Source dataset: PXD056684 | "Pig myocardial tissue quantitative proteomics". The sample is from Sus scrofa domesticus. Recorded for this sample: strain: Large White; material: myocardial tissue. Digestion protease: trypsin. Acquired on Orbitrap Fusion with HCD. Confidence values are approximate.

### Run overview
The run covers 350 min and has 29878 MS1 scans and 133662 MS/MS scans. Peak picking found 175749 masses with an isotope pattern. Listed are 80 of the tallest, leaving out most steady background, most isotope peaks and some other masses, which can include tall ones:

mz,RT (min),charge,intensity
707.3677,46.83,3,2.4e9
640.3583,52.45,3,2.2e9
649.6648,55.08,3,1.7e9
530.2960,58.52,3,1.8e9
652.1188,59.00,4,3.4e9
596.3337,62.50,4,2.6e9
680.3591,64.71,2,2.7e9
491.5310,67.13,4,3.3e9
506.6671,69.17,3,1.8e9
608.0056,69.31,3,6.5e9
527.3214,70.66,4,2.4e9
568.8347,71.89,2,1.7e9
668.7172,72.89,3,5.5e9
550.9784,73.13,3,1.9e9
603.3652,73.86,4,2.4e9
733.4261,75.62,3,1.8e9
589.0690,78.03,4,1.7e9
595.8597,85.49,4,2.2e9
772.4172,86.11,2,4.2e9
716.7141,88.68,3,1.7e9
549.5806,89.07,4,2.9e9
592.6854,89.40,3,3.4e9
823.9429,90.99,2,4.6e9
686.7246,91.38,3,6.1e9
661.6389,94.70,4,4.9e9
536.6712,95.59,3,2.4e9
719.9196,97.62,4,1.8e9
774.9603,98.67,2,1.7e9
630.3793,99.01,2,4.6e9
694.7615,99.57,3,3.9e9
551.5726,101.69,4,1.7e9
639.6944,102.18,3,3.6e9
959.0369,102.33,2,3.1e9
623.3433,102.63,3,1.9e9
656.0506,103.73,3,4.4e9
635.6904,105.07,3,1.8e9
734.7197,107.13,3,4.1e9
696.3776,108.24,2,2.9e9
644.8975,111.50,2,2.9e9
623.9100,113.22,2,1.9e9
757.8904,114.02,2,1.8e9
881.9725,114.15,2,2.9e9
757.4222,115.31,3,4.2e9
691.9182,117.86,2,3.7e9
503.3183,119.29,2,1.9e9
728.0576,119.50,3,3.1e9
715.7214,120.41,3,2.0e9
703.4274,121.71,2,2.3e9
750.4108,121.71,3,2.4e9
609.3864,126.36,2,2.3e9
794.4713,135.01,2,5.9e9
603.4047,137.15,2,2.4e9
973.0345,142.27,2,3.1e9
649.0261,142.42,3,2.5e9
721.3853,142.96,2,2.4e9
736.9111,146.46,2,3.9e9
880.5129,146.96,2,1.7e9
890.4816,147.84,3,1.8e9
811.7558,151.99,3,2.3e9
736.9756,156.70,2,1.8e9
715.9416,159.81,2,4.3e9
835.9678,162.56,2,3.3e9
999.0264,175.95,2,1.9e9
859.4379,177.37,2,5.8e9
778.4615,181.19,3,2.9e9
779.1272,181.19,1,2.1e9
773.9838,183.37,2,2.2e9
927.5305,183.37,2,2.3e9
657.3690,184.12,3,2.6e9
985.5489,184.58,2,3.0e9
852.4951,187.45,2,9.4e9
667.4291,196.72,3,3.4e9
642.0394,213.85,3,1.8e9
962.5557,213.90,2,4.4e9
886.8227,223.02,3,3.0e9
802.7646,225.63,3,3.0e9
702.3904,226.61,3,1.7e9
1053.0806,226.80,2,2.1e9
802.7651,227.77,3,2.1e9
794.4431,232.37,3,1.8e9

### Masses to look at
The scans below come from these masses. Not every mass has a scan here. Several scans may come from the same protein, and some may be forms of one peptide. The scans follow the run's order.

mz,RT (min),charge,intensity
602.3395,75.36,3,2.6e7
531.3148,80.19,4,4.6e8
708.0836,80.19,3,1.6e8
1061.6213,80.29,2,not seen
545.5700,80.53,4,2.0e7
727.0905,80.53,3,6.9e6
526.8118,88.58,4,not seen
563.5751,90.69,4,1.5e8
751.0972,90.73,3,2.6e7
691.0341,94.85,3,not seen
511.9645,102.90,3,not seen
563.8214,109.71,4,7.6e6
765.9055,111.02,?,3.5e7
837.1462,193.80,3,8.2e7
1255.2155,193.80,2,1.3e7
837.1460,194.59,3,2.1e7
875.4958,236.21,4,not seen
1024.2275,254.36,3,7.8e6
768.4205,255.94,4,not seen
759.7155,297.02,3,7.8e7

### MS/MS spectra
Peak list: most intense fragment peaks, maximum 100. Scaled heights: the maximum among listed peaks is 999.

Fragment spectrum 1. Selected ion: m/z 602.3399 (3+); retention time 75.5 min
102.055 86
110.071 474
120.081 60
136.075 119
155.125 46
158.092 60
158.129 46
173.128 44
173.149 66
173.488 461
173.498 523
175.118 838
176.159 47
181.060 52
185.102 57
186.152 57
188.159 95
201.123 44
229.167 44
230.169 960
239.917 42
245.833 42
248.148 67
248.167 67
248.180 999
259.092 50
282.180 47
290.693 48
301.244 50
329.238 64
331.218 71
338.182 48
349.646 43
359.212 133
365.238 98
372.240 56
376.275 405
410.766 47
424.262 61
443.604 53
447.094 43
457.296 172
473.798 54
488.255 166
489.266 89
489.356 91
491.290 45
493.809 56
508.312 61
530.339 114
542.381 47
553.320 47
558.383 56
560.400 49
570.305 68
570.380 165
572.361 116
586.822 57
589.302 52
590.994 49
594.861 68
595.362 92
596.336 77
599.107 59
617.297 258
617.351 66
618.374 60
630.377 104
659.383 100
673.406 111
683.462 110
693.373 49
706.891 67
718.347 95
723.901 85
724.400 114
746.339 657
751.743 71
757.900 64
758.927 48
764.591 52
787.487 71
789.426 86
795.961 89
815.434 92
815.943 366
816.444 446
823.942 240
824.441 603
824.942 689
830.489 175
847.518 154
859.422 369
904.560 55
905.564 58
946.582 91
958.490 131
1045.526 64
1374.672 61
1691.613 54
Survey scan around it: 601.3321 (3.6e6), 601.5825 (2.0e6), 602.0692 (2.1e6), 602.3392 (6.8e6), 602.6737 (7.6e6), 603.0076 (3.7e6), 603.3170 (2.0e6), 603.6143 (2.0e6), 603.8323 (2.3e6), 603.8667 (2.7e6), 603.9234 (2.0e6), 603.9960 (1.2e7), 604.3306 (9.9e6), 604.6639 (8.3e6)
Explained peaks: {"175.12": "y1 +R", "847.52": "y5", "424.26": "y5 2+", "946.58": "y6 +V", "473.80": "y6 2+", "530.34": "y7 2+ +L", "594.86": "y8 2+ +E", "659.38": "y9 2+ +E", "723.90": "y10 2+ +E", "359.21": "b1 +[TMT6plex]-E", "488.26": "b2 +E", "617.30": "b3 +E", "746.34": "b4 +E", "859.42": "b5 +L", "958.49": "b6 +V", "1045.53": "b7 +S", "815.94": "b10 2+ +LK[TMT6plex]D", "158.09": "y1-NH3", "630.38": "y3-NH3", "830.49": "y5-NH3", "331.22": "a1", "589.30": "a3", "718.35": "a4", "596.34": "prec-H2O 3+", "558.38": "int. SLK[TMT6plex]", "673.41": "int. SLK[TMT6plex]D", "102.06": "Imm-E", "230.17": "whole tag", "595.36": "y8 2+ isotope", "724.40": "y10 2+ isotope", "816.44": "b10 2+ isotope"}
Sequences that fit:
  [TMT6plex]-EEEELVSLK[TMT6plex]DR - 99%

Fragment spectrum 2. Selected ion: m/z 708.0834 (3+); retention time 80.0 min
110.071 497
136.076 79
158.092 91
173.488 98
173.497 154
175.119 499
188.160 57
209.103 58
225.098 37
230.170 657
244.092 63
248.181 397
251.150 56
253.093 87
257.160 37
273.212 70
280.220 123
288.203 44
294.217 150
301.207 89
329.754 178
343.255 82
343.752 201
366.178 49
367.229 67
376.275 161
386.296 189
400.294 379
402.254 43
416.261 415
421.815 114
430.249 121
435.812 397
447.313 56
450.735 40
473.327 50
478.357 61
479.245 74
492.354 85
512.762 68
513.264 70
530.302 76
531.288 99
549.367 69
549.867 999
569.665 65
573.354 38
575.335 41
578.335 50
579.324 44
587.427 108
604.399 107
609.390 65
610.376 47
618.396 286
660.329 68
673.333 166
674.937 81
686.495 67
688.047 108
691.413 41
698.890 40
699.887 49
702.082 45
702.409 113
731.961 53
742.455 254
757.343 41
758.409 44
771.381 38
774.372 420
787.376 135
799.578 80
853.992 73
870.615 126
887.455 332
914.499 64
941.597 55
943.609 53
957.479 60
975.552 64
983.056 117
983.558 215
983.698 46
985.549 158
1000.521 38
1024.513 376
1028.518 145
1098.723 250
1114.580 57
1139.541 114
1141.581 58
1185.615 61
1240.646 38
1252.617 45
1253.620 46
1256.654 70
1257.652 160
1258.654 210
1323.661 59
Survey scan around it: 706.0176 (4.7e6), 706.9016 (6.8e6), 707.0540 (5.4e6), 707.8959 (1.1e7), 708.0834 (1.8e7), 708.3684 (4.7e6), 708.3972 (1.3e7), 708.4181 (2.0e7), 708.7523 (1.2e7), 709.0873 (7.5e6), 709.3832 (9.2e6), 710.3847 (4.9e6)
Explained peaks: {"175.12": "y1 +R", "288.20": "y2 +L", "416.26": "y3 +Q", "531.29": "y4 +D", "660.33": "y5 +E", "774.37": "y6 +N", "887.46": "y7 +L", "1024.51": "y8 +H", "512.76": "y8 2+", "1139.54": "y9 +D", "1252.62": "y10 +I", "1323.66": "y11 +A", "587.43": "b1 +[TMT6plex]-K[TMT6plex]", "294.22": "b1 2+", "686.50": "b2 +V", "343.75": "b2 2+", "799.58": "b3 +L", "400.29": "b3 2+", "870.62": "b4 +A", "435.81": "b4 2+", "983.70": "b5 +I", "492.35": "b5 2+", "1098.72": "b6 +D", "549.87": "b6 2+", "618.40": "b7 2+ +H", "674.94": "b8 2+ +L", "731.96": "b9 2+ +N", "853.99": "b11 2+ +ED", "158.09": "y1-NH3", "757.34": "y6-NH3", "609.39": "b7-H2O 2+", "702.08": "prec-H2O 3+", "702.41": "prec-NH3 3+", "225.10": "int. DH-CO", "244.09": "int. NE", "251.15": "int. HL", "253.09": "int. DH", "366.18": "int. IDH", "110.07": "Imm-H", "230.17": "whole tag", "513.26": "y8 2+ isotope", "1253.62": "y10 isotope"}
Sequences that fit:
  [TMT6plex]-K[TMT6plex]VLAIDHLNEDQLR - 99%
Likely also present: [TMT6plex]-AEAGDNLGALVR/2 at m/z 707.90, with b2 430.25, b5 673.33, y7 742.46, b6 787.38, y9 914.50, b8 957.48, b9 1028.52, y11 1114.58

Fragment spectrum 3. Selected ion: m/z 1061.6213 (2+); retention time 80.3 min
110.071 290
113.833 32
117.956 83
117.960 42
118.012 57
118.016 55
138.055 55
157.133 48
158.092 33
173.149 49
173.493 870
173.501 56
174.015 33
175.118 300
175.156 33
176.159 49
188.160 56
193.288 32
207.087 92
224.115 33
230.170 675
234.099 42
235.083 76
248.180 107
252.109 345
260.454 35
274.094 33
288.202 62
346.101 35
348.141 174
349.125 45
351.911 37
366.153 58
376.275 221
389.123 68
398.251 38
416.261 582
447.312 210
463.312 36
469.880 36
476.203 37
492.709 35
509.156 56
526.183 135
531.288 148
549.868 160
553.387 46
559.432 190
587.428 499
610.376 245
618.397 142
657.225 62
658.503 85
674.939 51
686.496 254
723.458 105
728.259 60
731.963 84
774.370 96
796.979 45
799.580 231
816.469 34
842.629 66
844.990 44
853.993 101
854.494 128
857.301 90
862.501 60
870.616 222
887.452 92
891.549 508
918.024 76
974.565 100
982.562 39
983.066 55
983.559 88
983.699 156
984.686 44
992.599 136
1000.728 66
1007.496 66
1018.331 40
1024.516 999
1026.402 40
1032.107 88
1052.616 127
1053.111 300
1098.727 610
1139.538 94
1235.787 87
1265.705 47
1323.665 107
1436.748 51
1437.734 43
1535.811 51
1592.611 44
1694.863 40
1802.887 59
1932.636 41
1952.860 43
The same neutral mass as scan 2, in a different charge state and at about the same time. Recurring here: that scan's y2, y3, y4, y6, y7, y8, y9 and y11.
Explained peaks: {"175.12": "y1 +R", "288.20": "y2 +L", "416.26": "y3 +Q", "531.29": "y4 +D", "774.37": "y6 +NE", "887.45": "y7 +L", "1024.52": "y8 +H", "1139.54": "y9 +D", "1323.67": "y11 +AI", "1436.75": "y12 +L", "1535.81": "y13 +V", "587.43": "b1 +[TMT6plex]-K[TMT6plex]", "686.50": "b2 +V", "799.58": "b3 +L", "870.62": "b4 +A", "983.70": "b5 +I", "1098.73": "b6 +D", "1235.79": "b7 +H", "618.40": "b7 2+", "674.94": "b8 2+ +L", "731.96": "b9 2+ +N", "853.99": "b11 2+ +ED", "918.02": "b12 2+ +Q", "974.57": "b13 2+ +L", "158.09": "y1-NH3", "398.25": "y3-H2O", "1007.50": "y8-NH3", "844.99": "b11-H2O 2+", "559.43": "a1", "658.50": "a2", "1052.62": "prec-H2O 2+", "1053.11": "prec-NH3 2+", "110.07": "Imm-H", "230.17": "whole tag", "854.49": "b11 2+ isotope"}
Sequences that fit:
  [TMT6plex]-K[TMT6plex]VLAIDHLNEDQLR - 99%

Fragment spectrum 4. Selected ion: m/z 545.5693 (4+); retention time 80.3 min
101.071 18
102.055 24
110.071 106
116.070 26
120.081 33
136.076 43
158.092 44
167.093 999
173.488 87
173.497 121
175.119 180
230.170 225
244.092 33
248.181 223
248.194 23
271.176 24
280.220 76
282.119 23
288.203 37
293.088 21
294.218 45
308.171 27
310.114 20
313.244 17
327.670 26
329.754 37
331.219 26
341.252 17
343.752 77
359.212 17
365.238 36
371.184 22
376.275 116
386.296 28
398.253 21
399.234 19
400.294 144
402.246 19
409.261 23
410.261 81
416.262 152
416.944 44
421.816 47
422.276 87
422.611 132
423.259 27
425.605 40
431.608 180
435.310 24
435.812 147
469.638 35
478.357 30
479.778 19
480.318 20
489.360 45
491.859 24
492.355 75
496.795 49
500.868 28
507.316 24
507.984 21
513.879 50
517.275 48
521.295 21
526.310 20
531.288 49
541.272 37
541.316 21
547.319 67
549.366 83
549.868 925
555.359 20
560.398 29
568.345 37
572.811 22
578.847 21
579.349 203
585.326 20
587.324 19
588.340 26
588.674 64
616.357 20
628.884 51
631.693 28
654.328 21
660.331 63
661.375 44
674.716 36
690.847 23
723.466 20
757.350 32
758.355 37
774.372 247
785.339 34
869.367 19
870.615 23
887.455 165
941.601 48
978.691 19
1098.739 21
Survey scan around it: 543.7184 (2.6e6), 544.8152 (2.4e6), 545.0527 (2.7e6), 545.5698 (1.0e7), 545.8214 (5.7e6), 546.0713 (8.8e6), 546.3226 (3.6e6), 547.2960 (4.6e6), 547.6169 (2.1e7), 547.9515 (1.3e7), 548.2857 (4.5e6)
Compared with scan 2, the neutral mass is about 57.02 Da heavier. Shared peaks include that scan's b6 2+, y1, y2, y3, y4, y5, y6 and y7. Moved by the same mass, divided by the ion's charge: scan 2's y8 2+ to 541.27.
Explained peaks: {"175.12": "y1 +R", "288.20": "y2 +L", "416.26": "y3 +Q", "531.29": "y4 +D", "660.33": "y5 +E", "774.37": "y6 +N", "887.46": "y7 +L", "541.27": "y8 2+ +H[Carbamidomethyl]", "690.85": "y11 2+ +AID", "294.22": "b1 2+ +[TMT6plex]-K[TMT6plex]", "343.75": "b2 2+ +V", "400.29": "b3 2+ +L", "870.62": "b4 +A", "435.81": "b4 2+", "492.36": "b5 2+ +I", "549.87": "b6 2+ +D", "431.61": "b7 3+ +H[Carbamidomethyl]", "507.32": "b9 3+ +LN", "588.67": "b11 3+ +ED", "158.09": "y1-NH3", "271.18": "y2-NH3", "398.25": "y3-H2O", "399.23": "y3-NH3", "757.35": "y6-NH3", "541.32": "prec-NH3 4+", "244.09": "int. NE", "282.12": "int. DH[Carbamidomethyl]-CO", "308.17": "int. H[Carbamidomethyl]L", "310.11": "int. DH[Carbamidomethyl]", "101.07": "Imm-Q", "102.06": "Imm-E", "110.07": "Imm-H", "230.17": "whole tag"}
Sequences that fit:
  [TMT6plex]-K[TMT6plex]VLAIDH[Carbamidomethyl]LNEDQLR - 90%

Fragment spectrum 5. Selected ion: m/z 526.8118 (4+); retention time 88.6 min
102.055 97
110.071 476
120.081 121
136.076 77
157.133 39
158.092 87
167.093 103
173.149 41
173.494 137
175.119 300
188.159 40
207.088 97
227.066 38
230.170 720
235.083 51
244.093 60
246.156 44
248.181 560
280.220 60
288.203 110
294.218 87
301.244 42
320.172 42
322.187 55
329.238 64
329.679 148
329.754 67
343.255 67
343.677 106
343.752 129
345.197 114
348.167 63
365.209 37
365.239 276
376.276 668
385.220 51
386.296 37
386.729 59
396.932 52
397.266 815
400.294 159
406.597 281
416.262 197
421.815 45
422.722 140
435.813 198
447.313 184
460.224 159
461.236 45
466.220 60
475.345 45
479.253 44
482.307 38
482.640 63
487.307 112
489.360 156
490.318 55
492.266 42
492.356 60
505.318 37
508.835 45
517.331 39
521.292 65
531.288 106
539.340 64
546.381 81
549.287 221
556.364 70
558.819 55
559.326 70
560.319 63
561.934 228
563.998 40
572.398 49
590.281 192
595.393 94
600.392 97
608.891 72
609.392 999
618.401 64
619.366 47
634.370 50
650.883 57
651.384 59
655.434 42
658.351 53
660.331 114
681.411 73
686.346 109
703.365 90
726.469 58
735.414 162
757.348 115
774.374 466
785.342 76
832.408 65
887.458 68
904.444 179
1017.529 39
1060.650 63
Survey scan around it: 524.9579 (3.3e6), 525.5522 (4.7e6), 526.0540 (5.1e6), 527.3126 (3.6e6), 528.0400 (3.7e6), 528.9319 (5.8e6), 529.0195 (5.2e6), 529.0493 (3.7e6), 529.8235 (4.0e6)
Compared with scan 3, the neutral mass is about 18.01 Da lighter. Shared peaks include scan 3's y1, y2, y3, y4, y6 and y7. Moved by the same mass, divided by the ion's charge: that scan's b7 2+ to 609.39.
Explained peaks: {"175.12": "y1 +R", "288.20": "y2 +L", "416.26": "y3 +Q", "531.29": "y4 +D", "660.33": "y5 +E", "774.37": "y6 +N", "887.46": "y7 +L", "294.22": "b1 2+ +[TMT6plex]-K[TMT6plex]", "343.75": "b2 2+ +V", "400.29": "b3 2+ +L", "435.81": "b4 2+ +A", "492.36": "b5 2+ +I", "609.39": "b7 2+ +D[Dehydrated]H", "406.60": "b7 3+", "482.31": "b9 3+ +LN", "158.09": "y1-NH3", "757.35": "y6-NH3", "600.39": "b7-H2O 2+", "348.17": "int. ID[Dehydrated]H", "102.06": "Imm-E", "110.07": "Imm-H", "230.17": "whole tag", "482.64": "b9 3+ isotope"}
Sequences that fit:
  [TMT6plex]-K[TMT6plex]VLAID[Dehydrated]HLNEDQLR - 85%
  something else - 15%

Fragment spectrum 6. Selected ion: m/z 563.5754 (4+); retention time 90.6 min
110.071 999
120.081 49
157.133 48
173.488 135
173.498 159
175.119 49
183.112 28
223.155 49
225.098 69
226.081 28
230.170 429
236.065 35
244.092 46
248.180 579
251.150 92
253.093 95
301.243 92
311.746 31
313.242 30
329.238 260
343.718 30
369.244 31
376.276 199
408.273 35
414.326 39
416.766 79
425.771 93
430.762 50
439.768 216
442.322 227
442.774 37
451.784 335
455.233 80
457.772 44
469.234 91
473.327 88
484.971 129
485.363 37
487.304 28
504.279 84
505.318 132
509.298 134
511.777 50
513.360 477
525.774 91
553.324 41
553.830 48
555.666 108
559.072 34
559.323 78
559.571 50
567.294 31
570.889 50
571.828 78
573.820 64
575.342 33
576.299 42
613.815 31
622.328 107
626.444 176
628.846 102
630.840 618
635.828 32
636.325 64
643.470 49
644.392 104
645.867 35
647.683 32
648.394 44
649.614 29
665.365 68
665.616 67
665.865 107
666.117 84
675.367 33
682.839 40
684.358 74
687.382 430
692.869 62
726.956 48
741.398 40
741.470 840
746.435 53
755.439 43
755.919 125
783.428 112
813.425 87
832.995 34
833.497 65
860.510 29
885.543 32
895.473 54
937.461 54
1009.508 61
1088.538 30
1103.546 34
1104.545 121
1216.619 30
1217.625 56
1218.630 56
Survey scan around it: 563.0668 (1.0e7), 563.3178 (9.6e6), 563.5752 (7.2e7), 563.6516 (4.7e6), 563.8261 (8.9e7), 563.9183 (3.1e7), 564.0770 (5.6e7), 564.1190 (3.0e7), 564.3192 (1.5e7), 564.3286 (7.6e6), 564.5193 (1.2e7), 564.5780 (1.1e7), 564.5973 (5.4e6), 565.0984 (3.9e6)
Explained peaks: {"376.28": "y1 +K[TMT6plex]", "505.32": "y2 +E", "451.78": "y5 2+ +QLR", "509.30": "y6 2+ +D", "573.82": "y7 2+ +E", "630.84": "y8 2+ +N", "687.38": "y9 2+ +L", "755.92": "y10 2+ +H", "504.28": "y10 3+", "813.43": "y11 2+ +D", "329.24": "b1 +[TMT6plex]-V", "442.32": "b2 +L", "513.36": "b3 +A", "626.44": "b4 +I", "741.47": "b5 +D", "439.77": "b6 2+ +H", "675.37": "b10 2+", "487.30": "y2-H2O", "644.39": "y3-NH3", "885.54": "y5-NH3", "622.33": "y8-NH3 2+", "860.51": "b6-H2O", "430.76": "b6-H2O 2+", "301.24": "a1", "414.33": "a2", "485.36": "a3", "559.07": "prec-H2O 4+", "559.32": "prec-NH3 4+", "223.16": "int. HL-CO", "225.10": "int. DH-CO", "226.08": "int. NE-H2O", "244.09": "int. NE", "251.15": "int. HL", "253.09": "int. DH", "110.07": "Imm-H", "230.17": "whole tag", "559.57": "prec-NH3 4+ isotope"}
Sequences that fit:
  [TMT6plex]-VLAIDHLNEDQLREK[TMT6plex] - 99%

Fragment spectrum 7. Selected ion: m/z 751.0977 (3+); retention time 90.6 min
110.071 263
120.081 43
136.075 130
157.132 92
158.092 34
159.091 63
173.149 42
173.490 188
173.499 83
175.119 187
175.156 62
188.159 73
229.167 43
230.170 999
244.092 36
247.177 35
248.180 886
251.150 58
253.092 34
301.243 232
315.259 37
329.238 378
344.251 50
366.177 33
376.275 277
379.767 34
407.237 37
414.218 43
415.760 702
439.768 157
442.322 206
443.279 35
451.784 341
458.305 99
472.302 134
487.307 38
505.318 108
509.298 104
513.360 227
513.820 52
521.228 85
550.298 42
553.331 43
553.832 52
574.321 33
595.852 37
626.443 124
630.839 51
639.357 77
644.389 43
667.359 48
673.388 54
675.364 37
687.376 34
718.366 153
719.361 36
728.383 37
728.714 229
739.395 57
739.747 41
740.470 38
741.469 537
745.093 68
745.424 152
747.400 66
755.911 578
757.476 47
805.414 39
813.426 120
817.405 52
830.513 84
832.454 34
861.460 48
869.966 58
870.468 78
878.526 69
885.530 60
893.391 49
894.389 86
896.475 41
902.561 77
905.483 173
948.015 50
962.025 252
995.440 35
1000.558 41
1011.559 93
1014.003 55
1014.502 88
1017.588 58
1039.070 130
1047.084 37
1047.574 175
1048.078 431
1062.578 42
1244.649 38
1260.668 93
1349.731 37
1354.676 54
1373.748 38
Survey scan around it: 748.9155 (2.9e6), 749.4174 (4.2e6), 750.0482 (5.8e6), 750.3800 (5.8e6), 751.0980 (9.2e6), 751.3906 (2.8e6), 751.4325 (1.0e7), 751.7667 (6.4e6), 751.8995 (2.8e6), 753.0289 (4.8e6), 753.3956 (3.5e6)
Same neutral mass as scan 6, at another charge and at about the same time. Recurring here: that scan's y1, y2, y5 2+, y6 2+, y8 2+, y9 2+, y10 2+ and y11 2+.
Explained peaks: {"376.28": "y1 +K[TMT6plex]", "505.32": "y2 +E", "902.56": "y5 +QLR", "451.78": "y5 2+", "1017.59": "y6 +D", "509.30": "y6 2+", "1260.67": "y8 +NE", "630.84": "y8 2+", "1373.75": "y9 +L", "687.38": "y9 2+", "755.91": "y10 2+ +H", "813.43": "y11 2+ +D", "869.97": "y12 2+ +I", "905.48": "y13 2+ +A", "962.03": "y14 2+ +L", "329.24": "b1 +[TMT6plex]-V", "442.32": "b2 +L", "513.36": "b3 +A", "626.44": "b4 +I", "741.47": "b5 +D", "878.53": "b6 +H", "439.77": "b6 2+", "553.33": "b8 2+ +LN", "1349.73": "b10 +ED", "675.36": "b10 2+", "739.40": "b11 2+ +Q", "487.31": "y2-H2O", "644.39": "y3-NH3", "757.48": "y4-NH3", "885.53": "y5-NH3", "1000.56": "y6-NH3", "747.40": "y10-NH3 2+", "861.46": "y12-NH3 2+", "896.48": "y13-H2O 2+", "301.24": "a1", "745.09": "prec-H2O 3+", "745.42": "prec-NH3 3+", "244.09": "int. NE", "251.15": "int. HL", "253.09": "int. DH", "366.18": "int. IDH", "110.07": "Imm-H", "230.17": "whole tag", "553.83": "b8 2+ isotope", "870.47": "y12 2+ isotope"}
Sequences that fit:
  [TMT6plex]-VLAIDHLNEDQLREK[TMT6plex] - 99%

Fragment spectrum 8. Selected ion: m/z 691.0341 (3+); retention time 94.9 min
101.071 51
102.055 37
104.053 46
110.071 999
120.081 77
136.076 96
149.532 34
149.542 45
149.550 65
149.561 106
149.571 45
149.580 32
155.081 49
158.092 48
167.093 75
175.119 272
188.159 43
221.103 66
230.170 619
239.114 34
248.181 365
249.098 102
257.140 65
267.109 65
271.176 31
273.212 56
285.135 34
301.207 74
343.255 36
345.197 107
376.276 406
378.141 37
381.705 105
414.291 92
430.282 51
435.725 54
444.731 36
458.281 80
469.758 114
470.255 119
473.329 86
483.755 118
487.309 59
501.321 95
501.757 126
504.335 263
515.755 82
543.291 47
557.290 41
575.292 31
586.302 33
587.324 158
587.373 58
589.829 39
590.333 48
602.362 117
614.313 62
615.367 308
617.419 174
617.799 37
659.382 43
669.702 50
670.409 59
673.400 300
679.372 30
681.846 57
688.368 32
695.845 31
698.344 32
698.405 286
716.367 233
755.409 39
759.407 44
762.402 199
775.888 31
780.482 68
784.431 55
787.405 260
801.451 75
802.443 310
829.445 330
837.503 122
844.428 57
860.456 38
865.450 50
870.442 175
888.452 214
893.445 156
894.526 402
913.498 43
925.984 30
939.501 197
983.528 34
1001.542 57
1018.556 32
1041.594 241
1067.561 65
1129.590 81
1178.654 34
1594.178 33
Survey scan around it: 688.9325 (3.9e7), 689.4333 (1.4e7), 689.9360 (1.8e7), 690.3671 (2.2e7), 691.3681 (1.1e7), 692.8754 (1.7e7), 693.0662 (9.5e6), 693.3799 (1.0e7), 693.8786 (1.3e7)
Explained peaks: {"376.28": "y1 +K[TMT6plex]", "504.34": "y2 +Q", "617.42": "y3 +I", "780.48": "y4 +Y", "837.50": "y5 +G", "894.53": "y6 +G", "1041.59": "y7 +F", "1178.65": "y8 +H", "589.83": "y8 2+", "301.21": "b1 +[TMT6plex]-A", "414.29": "b2 +L", "501.32": "b3 +S", "615.37": "b4 +N", "762.40": "b5 +M[Oxidation]", "893.45": "b6 +M", "515.76": "b7 2+ +H", "617.80": "b9 2+ +FG", "487.31": "y2-NH3", "698.41": "b5-CH4SO", "829.45": "b6-CH4SO", "273.21": "a1", "473.33": "a3", "587.37": "a4", "865.45": "a6", "669.70": "prec-CH4SO 3+", "101.07": "Imm-Q", "104.05": "Imm-M", "110.07": "Imm-H", "120.08": "Imm-F", "136.08": "Imm-Y", "230.17": "whole tag", "590.33": "y8 2+ isotope"}
Sequences that fit:
  [TMT6plex]-ALSNM[Oxidation]MHFGGYIQK[TMT6plex] - 99%

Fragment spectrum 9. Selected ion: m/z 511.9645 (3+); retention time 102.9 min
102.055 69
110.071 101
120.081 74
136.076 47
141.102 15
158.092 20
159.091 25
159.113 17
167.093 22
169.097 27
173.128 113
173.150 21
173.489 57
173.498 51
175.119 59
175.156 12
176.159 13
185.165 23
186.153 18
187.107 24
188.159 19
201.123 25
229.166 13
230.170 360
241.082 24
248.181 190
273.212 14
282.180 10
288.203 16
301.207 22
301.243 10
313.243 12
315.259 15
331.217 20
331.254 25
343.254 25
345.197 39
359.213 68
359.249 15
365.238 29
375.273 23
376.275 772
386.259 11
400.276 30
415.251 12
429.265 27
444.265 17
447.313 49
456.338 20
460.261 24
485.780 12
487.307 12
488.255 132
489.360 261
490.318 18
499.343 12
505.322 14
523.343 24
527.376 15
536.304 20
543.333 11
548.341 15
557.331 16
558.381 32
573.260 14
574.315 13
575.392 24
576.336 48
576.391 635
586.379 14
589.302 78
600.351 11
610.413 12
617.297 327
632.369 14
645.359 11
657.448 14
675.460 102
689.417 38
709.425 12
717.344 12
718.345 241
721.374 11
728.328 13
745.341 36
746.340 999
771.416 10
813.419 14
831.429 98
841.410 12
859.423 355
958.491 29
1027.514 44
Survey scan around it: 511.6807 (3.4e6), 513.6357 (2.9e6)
Against scan 1, this peptide measures about 271.13 Da lighter. Shared peaks include scan 1's b1, b2, b3, b4, b5 and b6. Shifted by that mass: that scan's y5 to 576.39 (y3 here), y6 to 675.46 (y4 here).
Explained peaks: {"376.28": "y1 +K[TMT6plex]", "489.36": "y2 +L", "576.39": "y3 +S", "675.46": "y4 +V", "359.21": "b1 +[TMT6plex]-E", "488.26": "b2 +E", "617.30": "b3 +E", "746.34": "b4 +E", "859.42": "b5 +L", "958.49": "b6 +V", "359.25": "y1-NH3", "558.38": "y3-H2O", "657.45": "y4-H2O", "386.26": "y5-NH3 2+", "728.33": "b4-H2O", "841.41": "b5-H2O", "1027.51": "b7-H2O", "331.22": "a1", "460.26": "a2", "589.30": "a3", "718.35": "a4", "831.43": "a5", "159.11": "int. VS-CO", "169.10": "int. VS-H2O", "173.13": "int. SL-CO", "187.11": "int. VS", "201.12": "int. SL", "102.06": "Imm-E", "230.17": "whole tag"}
Sequences that fit:
  [TMT6plex]-EEEELVSLK[TMT6plex] - 99%

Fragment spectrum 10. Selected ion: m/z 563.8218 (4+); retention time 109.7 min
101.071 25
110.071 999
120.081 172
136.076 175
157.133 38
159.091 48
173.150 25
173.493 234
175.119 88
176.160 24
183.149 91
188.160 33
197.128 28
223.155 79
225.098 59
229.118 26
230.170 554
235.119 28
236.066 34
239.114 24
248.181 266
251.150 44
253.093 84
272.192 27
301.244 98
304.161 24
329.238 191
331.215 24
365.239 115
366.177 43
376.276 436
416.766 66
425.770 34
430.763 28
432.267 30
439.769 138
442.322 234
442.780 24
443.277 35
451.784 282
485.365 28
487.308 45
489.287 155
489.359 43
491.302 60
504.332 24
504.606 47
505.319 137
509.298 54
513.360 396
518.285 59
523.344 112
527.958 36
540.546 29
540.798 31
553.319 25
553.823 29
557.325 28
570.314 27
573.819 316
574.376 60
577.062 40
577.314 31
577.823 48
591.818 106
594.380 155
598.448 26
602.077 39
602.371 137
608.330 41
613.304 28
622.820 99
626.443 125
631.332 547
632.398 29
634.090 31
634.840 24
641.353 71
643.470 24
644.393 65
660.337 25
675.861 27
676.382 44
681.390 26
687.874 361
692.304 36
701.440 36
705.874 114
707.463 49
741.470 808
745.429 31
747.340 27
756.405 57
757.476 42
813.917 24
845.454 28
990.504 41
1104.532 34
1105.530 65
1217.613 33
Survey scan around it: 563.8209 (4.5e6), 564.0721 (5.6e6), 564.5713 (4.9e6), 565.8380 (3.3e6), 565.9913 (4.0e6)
Relative to scan 6, this peptide measures about 0.99 Da heavier. The peaks in common include scan 6's b4, b5, b6 2+, y1, y2, y5 2+, y6 2+ and y7 2+. Shifted by that mass, divided by the ion's charge: that scan's b10 2+ to 675.86, y8 2+ to 631.33, y9 2+ to 687.87, y10 2+ to 756.41, y10 3+ to 504.61.
Explained peaks: {"376.28": "y1 +K[TMT6plex]", "505.32": "y2 +E", "331.22": "y3 2+ +R", "451.78": "y5 2+ +QL", "509.30": "y6 2+ +D", "573.82": "y7 2+ +E", "631.33": "y8 2+ +N[Deamidated]", "687.87": "y9 2+ +L", "756.41": "y10 2+ +H", "504.61": "y10 3+", "813.92": "y11 2+ +D", "329.24": "b1 +[TMT6plex]-V", "442.32": "b2 +L", "513.36": "b3 +A", "626.44": "b4 +I", "741.47": "b5 +D", "439.77": "b6 2+ +H", "553.82": "b8 2+ +LN[Deamidated]", "675.86": "b10 2+ +ED", "487.31": "y2-H2O", "644.39": "y3-NH3", "757.48": "y4-NH3", "442.78": "y5-H2O 2+", "622.82": "y8-NH3 2+", "430.76": "b6-H2O 2+", "301.24": "a1", "485.37": "a3", "598.45": "a4", "223.16": "int. HL-CO", "225.10": "int. DH-CO", "229.12": "int. ID", "251.15": "int. HL", "253.09": "int. DH", "366.18": "int. IDH", "101.07": "Imm-Q", "110.07": "Imm-H", "230.17": "whole tag"}
Sequences that fit:
  [TMT6plex]-VLAIDHLN[Deamidated]EDQLREK[TMT6plex] - 99%

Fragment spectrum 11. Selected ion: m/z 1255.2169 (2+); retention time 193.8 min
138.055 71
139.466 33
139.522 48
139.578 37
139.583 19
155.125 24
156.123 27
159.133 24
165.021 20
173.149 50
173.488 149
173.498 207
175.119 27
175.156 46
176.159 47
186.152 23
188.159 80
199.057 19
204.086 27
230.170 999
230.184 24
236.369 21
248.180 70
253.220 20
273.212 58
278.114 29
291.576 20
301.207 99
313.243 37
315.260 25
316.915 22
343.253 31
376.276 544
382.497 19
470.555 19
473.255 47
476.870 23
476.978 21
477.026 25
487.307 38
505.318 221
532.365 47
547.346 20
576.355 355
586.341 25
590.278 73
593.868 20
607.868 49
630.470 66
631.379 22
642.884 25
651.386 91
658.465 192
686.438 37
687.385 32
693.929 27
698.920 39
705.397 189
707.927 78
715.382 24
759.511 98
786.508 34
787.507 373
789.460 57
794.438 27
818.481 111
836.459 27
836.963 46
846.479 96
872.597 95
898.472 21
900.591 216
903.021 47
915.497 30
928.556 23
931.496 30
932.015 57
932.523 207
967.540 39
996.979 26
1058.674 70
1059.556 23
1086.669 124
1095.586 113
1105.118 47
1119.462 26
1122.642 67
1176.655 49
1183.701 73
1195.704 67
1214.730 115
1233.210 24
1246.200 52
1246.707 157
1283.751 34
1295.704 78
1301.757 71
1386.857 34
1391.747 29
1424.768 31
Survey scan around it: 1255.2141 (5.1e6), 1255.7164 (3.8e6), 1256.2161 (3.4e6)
Explained peaks: {"376.28": "y1 +K[TMT6plex]", "505.32": "y2 +E", "576.36": "y3 +A", "705.40": "y4 +E", "818.48": "y5 +L", "932.52": "y6 +N", "1095.59": "y7 +Y", "1295.70": "y9 +SI", "1105.12": "y14 2+", "301.21": "b1 +[TMT6plex]-A", "658.47": "b2 +K[TMT6plex]", "787.51": "b3 +E", "900.59": "b4 +L", "1086.67": "b5 +W", "1214.73": "b6 +Q", "1301.76": "b7 +S", "651.39": "b7 2+", "707.93": "b8 2+ +I", "789.46": "b9 2+ +Y", "846.48": "b10 2+ +N", "903.02": "b11 2+ +L", "967.54": "b12 2+ +E", "487.31": "y2-H2O", "687.39": "y4-H2O", "915.50": "y6-NH3", "1283.75": "b7-H2O", "698.92": "b8-H2O 2+", "273.21": "a1", "630.47": "a2", "759.51": "a3", "872.60": "a4", "1058.67": "a5", "1246.71": "prec-NH3 2+", "278.11": "int. YN", "230.17": "whole tag"}
Sequences that fit:
  [TMT6plex]-AK[TMT6plex]ELWQSIYNLEAEK[TMT6plex] - 99%

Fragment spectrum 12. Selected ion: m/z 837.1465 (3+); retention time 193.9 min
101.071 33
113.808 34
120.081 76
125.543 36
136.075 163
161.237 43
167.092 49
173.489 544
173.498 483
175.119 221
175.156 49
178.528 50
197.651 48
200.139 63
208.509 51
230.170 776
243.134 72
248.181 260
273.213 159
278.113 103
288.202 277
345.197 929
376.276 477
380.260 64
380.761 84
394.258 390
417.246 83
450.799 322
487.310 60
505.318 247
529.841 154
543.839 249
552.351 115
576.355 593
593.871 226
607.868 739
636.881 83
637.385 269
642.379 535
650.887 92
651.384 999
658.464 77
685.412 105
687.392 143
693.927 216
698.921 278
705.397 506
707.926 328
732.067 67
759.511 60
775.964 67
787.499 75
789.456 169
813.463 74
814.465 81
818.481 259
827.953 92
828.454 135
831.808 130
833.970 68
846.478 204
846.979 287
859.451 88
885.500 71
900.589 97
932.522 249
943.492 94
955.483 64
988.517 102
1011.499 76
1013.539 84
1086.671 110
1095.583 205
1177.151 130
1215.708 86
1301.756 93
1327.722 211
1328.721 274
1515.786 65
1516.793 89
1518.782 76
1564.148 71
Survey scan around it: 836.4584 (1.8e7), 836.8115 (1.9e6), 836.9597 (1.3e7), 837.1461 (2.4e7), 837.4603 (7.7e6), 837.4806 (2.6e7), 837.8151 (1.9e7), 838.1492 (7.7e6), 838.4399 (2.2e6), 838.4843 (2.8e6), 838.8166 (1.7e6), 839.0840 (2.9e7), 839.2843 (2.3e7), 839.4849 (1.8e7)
The same neutral mass as scan 11, at another charge and at about the same time. Recurring here: scan 11's b10 2+, y1, y2, y3, y4, y5, y6 and y7.
Explained peaks: {"376.28": "y1 +K[TMT6plex]", "505.32": "y2 +E", "576.36": "y3 +A", "705.40": "y4 +E", "818.48": "y5 +L", "932.52": "y6 +N", "1095.58": "y7 +Y", "658.46": "b2 +[TMT6plex]-AK[TMT6plex]", "787.50": "b3 +E", "394.26": "b3 2+", "900.59": "b4 +L", "450.80": "b4 2+", "1086.67": "b5 +W", "543.84": "b5 2+", "607.87": "b6 2+ +Q", "1301.76": "b7 +S", "651.38": "b7 2+", "707.93": "b8 2+ +I", "789.46": "b9 2+ +Y", "846.48": "b10 2+ +N", "487.31": "y2-H2O", "687.39": "y4-H2O", "642.38": "b7-H2O 2+", "698.92": "b8-H2O 2+", "273.21": "a1", "759.51": "a3", "243.13": "int. EL", "278.11": "int. YN", "101.07": "Imm-Q", "136.08": "Imm-Y", "230.17": "whole tag", "846.98": "b10 2+ isotope"}
Sequences that fit:
  [TMT6plex]-AK[TMT6plex]ELWQSIYNLEAEK[TMT6plex] - 99%

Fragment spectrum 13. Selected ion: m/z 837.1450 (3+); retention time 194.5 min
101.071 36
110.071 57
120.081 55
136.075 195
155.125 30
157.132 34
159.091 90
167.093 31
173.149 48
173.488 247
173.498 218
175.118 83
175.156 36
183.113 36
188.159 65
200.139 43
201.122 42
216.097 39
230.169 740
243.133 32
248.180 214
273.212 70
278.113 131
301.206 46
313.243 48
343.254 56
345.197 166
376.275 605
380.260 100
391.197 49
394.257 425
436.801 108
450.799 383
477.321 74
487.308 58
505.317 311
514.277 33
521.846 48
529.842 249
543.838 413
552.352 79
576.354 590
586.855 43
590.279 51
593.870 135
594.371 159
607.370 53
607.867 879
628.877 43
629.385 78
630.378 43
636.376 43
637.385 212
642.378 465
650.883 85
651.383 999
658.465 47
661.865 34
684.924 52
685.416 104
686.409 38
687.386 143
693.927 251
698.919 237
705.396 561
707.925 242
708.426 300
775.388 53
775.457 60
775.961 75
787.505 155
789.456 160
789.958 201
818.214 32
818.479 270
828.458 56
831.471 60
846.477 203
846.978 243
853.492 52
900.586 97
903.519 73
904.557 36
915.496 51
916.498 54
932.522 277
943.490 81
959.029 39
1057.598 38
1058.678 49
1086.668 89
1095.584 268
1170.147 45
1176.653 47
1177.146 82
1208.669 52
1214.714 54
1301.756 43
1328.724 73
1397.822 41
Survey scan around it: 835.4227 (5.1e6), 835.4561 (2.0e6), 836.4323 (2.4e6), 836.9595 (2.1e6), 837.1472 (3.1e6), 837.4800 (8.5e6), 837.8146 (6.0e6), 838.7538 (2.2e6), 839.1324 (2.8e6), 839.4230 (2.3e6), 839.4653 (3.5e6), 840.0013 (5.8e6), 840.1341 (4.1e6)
Same precursor as scan 12. The peaks in common include scan 12's b10 2+, y1, y2, y3, y4, y5, y6 and y7.
Explained peaks: {"376.28": "y1 +K[TMT6plex]", "505.32": "y2 +E", "576.35": "y3 +A", "705.40": "y4 +E", "818.48": "y5 +L", "932.52": "y6 +N", "1095.58": "y7 +Y", "1208.67": "y8 +I", "301.21": "b1 +[TMT6plex]-A", "658.47": "b2 +K[TMT6plex]", "787.51": "b3 +E", "394.26": "b3 2+", "900.59": "b4 +L", "450.80": "b4 2+", "1086.67": "b5 +W", "543.84": "b5 2+", "607.87": "b6 2+ +Q", "1301.76": "b7 +S", "651.38": "b7 2+", "707.93": "b8 2+ +I", "789.46": "b9 2+ +Y", "846.48": "b10 2+ +N", "487.31": "y2-H2O", "687.39": "y4-H2O", "915.50": "y6-NH3", "642.38": "b7-H2O 2+", "1397.82": "b8-NH3", "698.92": "b8-H2O 2+", "959.03": "b12-NH3 2+", "273.21": "a1", "1058.68": "a5", "831.47": "prec-NH3 3+", "183.11": "int. SI-H2O", "201.12": "int. SI", "216.10": "int. QS", "243.13": "int. EL", "278.11": "int. YN", "391.20": "int. IYN", "101.07": "Imm-Q", "136.08": "Imm-Y", "159.09": "Imm-W", "230.17": "whole tag", "708.43": "b8 2+ isotope", "789.96": "b9 2+ isotope", "846.98": "b10 2+ isotope", "916.50": "y6-NH3 isotope"}
Sequences that fit:
  [TMT6plex]-AK[TMT6plex]ELWQSIYNLEAEK[TMT6plex] - 99%

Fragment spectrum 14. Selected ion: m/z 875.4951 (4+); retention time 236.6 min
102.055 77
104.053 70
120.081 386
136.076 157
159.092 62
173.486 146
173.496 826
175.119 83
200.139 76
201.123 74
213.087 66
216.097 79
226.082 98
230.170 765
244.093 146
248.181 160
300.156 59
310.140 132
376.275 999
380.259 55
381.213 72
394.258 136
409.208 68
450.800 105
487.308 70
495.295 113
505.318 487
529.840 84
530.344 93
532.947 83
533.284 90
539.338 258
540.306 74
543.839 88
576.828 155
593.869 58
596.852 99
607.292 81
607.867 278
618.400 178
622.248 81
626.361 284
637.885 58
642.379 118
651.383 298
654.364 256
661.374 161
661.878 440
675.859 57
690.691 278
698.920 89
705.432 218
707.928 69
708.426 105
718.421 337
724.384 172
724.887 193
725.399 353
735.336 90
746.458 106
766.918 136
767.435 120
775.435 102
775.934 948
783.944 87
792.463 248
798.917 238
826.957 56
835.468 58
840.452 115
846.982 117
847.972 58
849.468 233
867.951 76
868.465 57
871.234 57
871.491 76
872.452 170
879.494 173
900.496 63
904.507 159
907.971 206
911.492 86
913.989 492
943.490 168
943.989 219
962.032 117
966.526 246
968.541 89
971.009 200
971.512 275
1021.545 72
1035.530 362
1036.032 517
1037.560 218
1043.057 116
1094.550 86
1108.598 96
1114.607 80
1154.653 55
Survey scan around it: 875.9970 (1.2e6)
Relative to scan 11, this peptide measures about 989.53 Da heavier. Shared peaks include scan 11's b7 2+, b8 2+, y1 and y2.
Explained peaks: {"376.28": "y1 +K[TMT6plex]", "505.32": "y2 +E", "746.46": "y4 +LQ", "847.97": "y10 2+", "904.51": "y11 2+ +L", "1043.06": "y13 2+ +YN", "394.26": "b3 2+ +[TMT6plex]-AK[TMT6plex]E", "450.80": "b4 2+ +L", "543.84": "b5 2+ +W", "607.87": "b6 2+ +Q", "651.38": "b7 2+ +S", "707.93": "b8 2+ +I", "487.31": "y2-H2O", "642.38": "b7-H2O 2+", "698.92": "b8-H2O 2+", "871.23": "prec-NH3 4+", "102.06": "Imm-E", "120.08": "Imm-F", "136.08": "Imm-Y", "159.09": "Imm-W", "230.17": "whole tag", "708.43": "b8 2+ isotope", "871.49": "prec-NH3 4+ isotope"}
Sequences that fit:
  [TMT6plex]-AK[TMT6plex]ELWQSIYNLEAEK[TMT6plex]FDLQEK[TMT6plex] - 95%

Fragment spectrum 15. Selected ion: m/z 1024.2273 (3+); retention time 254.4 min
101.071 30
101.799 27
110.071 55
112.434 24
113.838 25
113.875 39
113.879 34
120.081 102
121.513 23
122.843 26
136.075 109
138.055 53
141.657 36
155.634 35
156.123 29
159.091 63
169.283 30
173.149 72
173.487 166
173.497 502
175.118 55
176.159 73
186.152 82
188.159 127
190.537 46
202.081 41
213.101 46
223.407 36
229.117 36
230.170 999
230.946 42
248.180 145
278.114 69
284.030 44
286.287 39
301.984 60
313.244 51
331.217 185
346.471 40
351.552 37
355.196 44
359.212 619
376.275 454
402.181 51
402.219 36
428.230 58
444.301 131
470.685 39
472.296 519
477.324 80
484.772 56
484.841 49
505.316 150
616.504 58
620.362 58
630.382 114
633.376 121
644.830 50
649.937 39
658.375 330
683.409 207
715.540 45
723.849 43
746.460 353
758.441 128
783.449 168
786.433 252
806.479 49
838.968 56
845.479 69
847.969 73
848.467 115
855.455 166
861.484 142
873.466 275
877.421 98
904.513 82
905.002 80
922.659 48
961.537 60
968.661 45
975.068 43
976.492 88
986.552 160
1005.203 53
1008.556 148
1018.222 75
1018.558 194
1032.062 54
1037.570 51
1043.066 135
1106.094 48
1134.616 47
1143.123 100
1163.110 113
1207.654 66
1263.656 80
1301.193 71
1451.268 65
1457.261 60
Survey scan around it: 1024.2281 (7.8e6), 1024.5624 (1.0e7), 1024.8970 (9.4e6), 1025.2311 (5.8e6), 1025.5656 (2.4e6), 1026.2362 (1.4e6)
Relative to scan 14, the neutral mass is about 428.29 Da lighter. Recurring here: that scan's y1, y2, y4, y10 2+, y11 2+ and y13 2+.
Explained peaks: {"376.28": "y1 +K[TMT6plex]", "505.32": "y2 +E", "633.38": "y3 +Q", "746.46": "y4 +L", "861.48": "y5 +D", "1008.56": "y6 +F", "683.41": "y7 2+ +K[TMT6plex]", "783.45": "y9 2+ +AE", "847.97": "y10 2+ +E", "904.51": "y11 2+ +L", "961.54": "y12 2+ +N", "1043.07": "y13 2+ +Y", "1143.12": "y15 2+ +SI", "359.21": "b1 +[TMT6plex]-E", "472.30": "b2 +L", "658.38": "b3 +W", "786.43": "b4 +Q", "873.47": "b5 +S", "986.55": "b6 +I", "1263.66": "b8 +YN", "1032.06": "b13 2+", "1163.11": "b15 2+ +FD", "838.97": "y10-H2O 2+", "1134.62": "y15-NH3 2+", "855.46": "b5-H2O", "331.22": "a1", "444.30": "a2", "630.38": "a3", "758.44": "a4", "1018.22": "prec-H2O 3+", "1018.56": "prec-NH3 3+", "229.12": "int. DL", "278.11": "int. YN", "428.23": "int. LWQ", "620.36": "int. K[TMT6plex]FD", "101.07": "Imm-Q", "120.08": "Imm-F", "136.08": "Imm-Y", "159.09": "Imm-W", "230.17": "whole tag", "848.47": "y10 2+ isotope"}
Sequences that fit:
  [TMT6plex]-ELWQSIYNLEAEK[TMT6plex]FDLQEK[TMT6plex] - 99%

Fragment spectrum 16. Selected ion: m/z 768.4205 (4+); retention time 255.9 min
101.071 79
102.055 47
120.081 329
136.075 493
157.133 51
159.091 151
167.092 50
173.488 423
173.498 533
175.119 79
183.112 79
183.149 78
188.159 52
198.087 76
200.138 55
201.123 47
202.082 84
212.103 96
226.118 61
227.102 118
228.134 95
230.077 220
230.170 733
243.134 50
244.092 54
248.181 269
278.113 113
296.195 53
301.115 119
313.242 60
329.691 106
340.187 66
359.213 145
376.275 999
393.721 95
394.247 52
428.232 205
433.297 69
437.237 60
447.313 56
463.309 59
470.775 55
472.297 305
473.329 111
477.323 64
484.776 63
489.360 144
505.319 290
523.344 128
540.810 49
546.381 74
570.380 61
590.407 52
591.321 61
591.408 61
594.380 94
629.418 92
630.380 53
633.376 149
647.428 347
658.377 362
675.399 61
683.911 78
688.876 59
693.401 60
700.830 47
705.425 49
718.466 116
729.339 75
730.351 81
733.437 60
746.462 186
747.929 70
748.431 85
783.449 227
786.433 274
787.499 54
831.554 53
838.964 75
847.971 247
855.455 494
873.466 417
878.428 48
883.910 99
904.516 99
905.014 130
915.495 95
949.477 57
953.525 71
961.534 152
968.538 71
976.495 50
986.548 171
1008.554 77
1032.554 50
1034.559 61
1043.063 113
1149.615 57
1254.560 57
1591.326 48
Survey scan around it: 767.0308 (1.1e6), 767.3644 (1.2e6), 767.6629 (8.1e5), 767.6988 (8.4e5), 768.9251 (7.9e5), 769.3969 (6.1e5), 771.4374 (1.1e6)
The same neutral mass as scan 15, at another charge, but 2 min later. Recurring here: scan 15's y3, y4, y6, y9 2+, y10 2+, y11 2+, y12 2+ and y13 2+.
Explained peaks: {"376.28": "y1 +K[TMT6plex]", "505.32": "y2 +E", "633.38": "y3 +Q", "746.46": "y4 +L", "1008.55": "y6 +FD", "747.93": "y8 2+ +EK[TMT6plex]", "783.45": "y9 2+ +A", "847.97": "y10 2+ +E", "904.52": "y11 2+ +L", "961.53": "y12 2+ +N", "1043.06": "y13 2+ +Y", "359.21": "b1 +[TMT6plex]-E", "472.30": "b2 +L", "658.38": "b3 +W", "786.43": "b4 +Q", "873.47": "b5 +S", "986.55": "b6 +I", "1149.62": "b7 +Y", "838.96": "y10-H2O 2+", "1034.56": "y13-NH3 2+", "855.46": "b5-H2O", "968.54": "b6-H2O", "630.38": "a3", "183.11": "int. SI-H2O", "200.14": "int. NL-CO", "201.12": "int. SI", "228.13": "int. NL", "243.13": "int. LE", "278.11": "int. YN", "428.23": "int. LWQ", "101.07": "Imm-Q", "102.06": "Imm-E", "120.08": "Imm-F", "136.08": "Imm-Y", "159.09": "Imm-W", "230.17": "whole tag", "748.43": "y8 2+ isotope", "905.01": "y11 2+ isotope"}
Sequences that fit:
  [TMT6plex]-ELWQSIYNLEAEK[TMT6plex]FDLQEK[TMT6plex] - 99%

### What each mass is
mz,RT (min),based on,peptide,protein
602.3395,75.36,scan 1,[TMT6plex]-EEEELVSLK[TMT6plex]DR,Tnnt2
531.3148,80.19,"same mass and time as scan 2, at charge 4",[TMT6plex]-K[TMT6plex]VLAIDHLNEDQLR,Tnnt2
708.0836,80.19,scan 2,[TMT6plex]-K[TMT6plex]VLAIDHLNEDQLR,Tnnt2
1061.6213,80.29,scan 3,[TMT6plex]-K[TMT6plex]VLAIDHLNEDQLR,Tnnt2
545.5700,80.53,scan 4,[TMT6plex]-K[TMT6plex]VLAIDH[Carbamidomethyl]LNEDQLR,Tnnt2
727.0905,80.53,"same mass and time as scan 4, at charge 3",[TMT6plex]-K[TMT6plex]VLAIDH[Carbamidomethyl]LNEDQLR,Tnnt2
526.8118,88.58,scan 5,[TMT6plex]-K[TMT6plex]VLAID[Dehydrated]HLNEDQLR,Tnnt2
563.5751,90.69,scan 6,[TMT6plex]-VLAIDHLNEDQLREK[TMT6plex],Tnnt2
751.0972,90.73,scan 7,[TMT6plex]-VLAIDHLNEDQLREK[TMT6plex],Tnnt2
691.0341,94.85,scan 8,[TMT6plex]-ALSNM[Oxidation]MHFGGYIQK[TMT6plex],Tnnt2
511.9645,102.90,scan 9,[TMT6plex]-EEEELVSLK[TMT6plex],Tnnt2
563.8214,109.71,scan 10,[TMT6plex]-VLAIDHLN[Deamidated]EDQLREK[TMT6plex],Tnnt2
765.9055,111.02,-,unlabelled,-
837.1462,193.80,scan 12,[TMT6plex]-AK[TMT6plex]ELWQSIYNLEAEK[TMT6plex],Tnnt2
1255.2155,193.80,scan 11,[TMT6plex]-AK[TMT6plex]ELWQSIYNLEAEK[TMT6plex],Tnnt2
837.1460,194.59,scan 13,[TMT6plex]-AK[TMT6plex]ELWQSIYNLEAEK[TMT6plex],Tnnt2
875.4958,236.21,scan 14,[TMT6plex]-AK[TMT6plex]ELWQSIYNLEAEK[TMT6plex]FDLQEK[TMT6plex],Tnnt2
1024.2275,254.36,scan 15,[TMT6plex]-ELWQSIYNLEAEK[TMT6plex]FDLQEK[TMT6plex],Tnnt2
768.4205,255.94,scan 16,[TMT6plex]-ELWQSIYNLEAEK[TMT6plex]FDLQEK[TMT6plex],Tnnt2
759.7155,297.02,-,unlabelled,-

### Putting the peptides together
- Scans 1, 2, 3, 4, 5, 6, 7, 8, 9, 10, 11, 12, 13, 14, 15 and 16: 8 peptides of Troponin T, cardiac muscle (Tnnt2, H8WGD3). These scans cover residues 126-136, 187-200 and 226-262 of its 297 residues.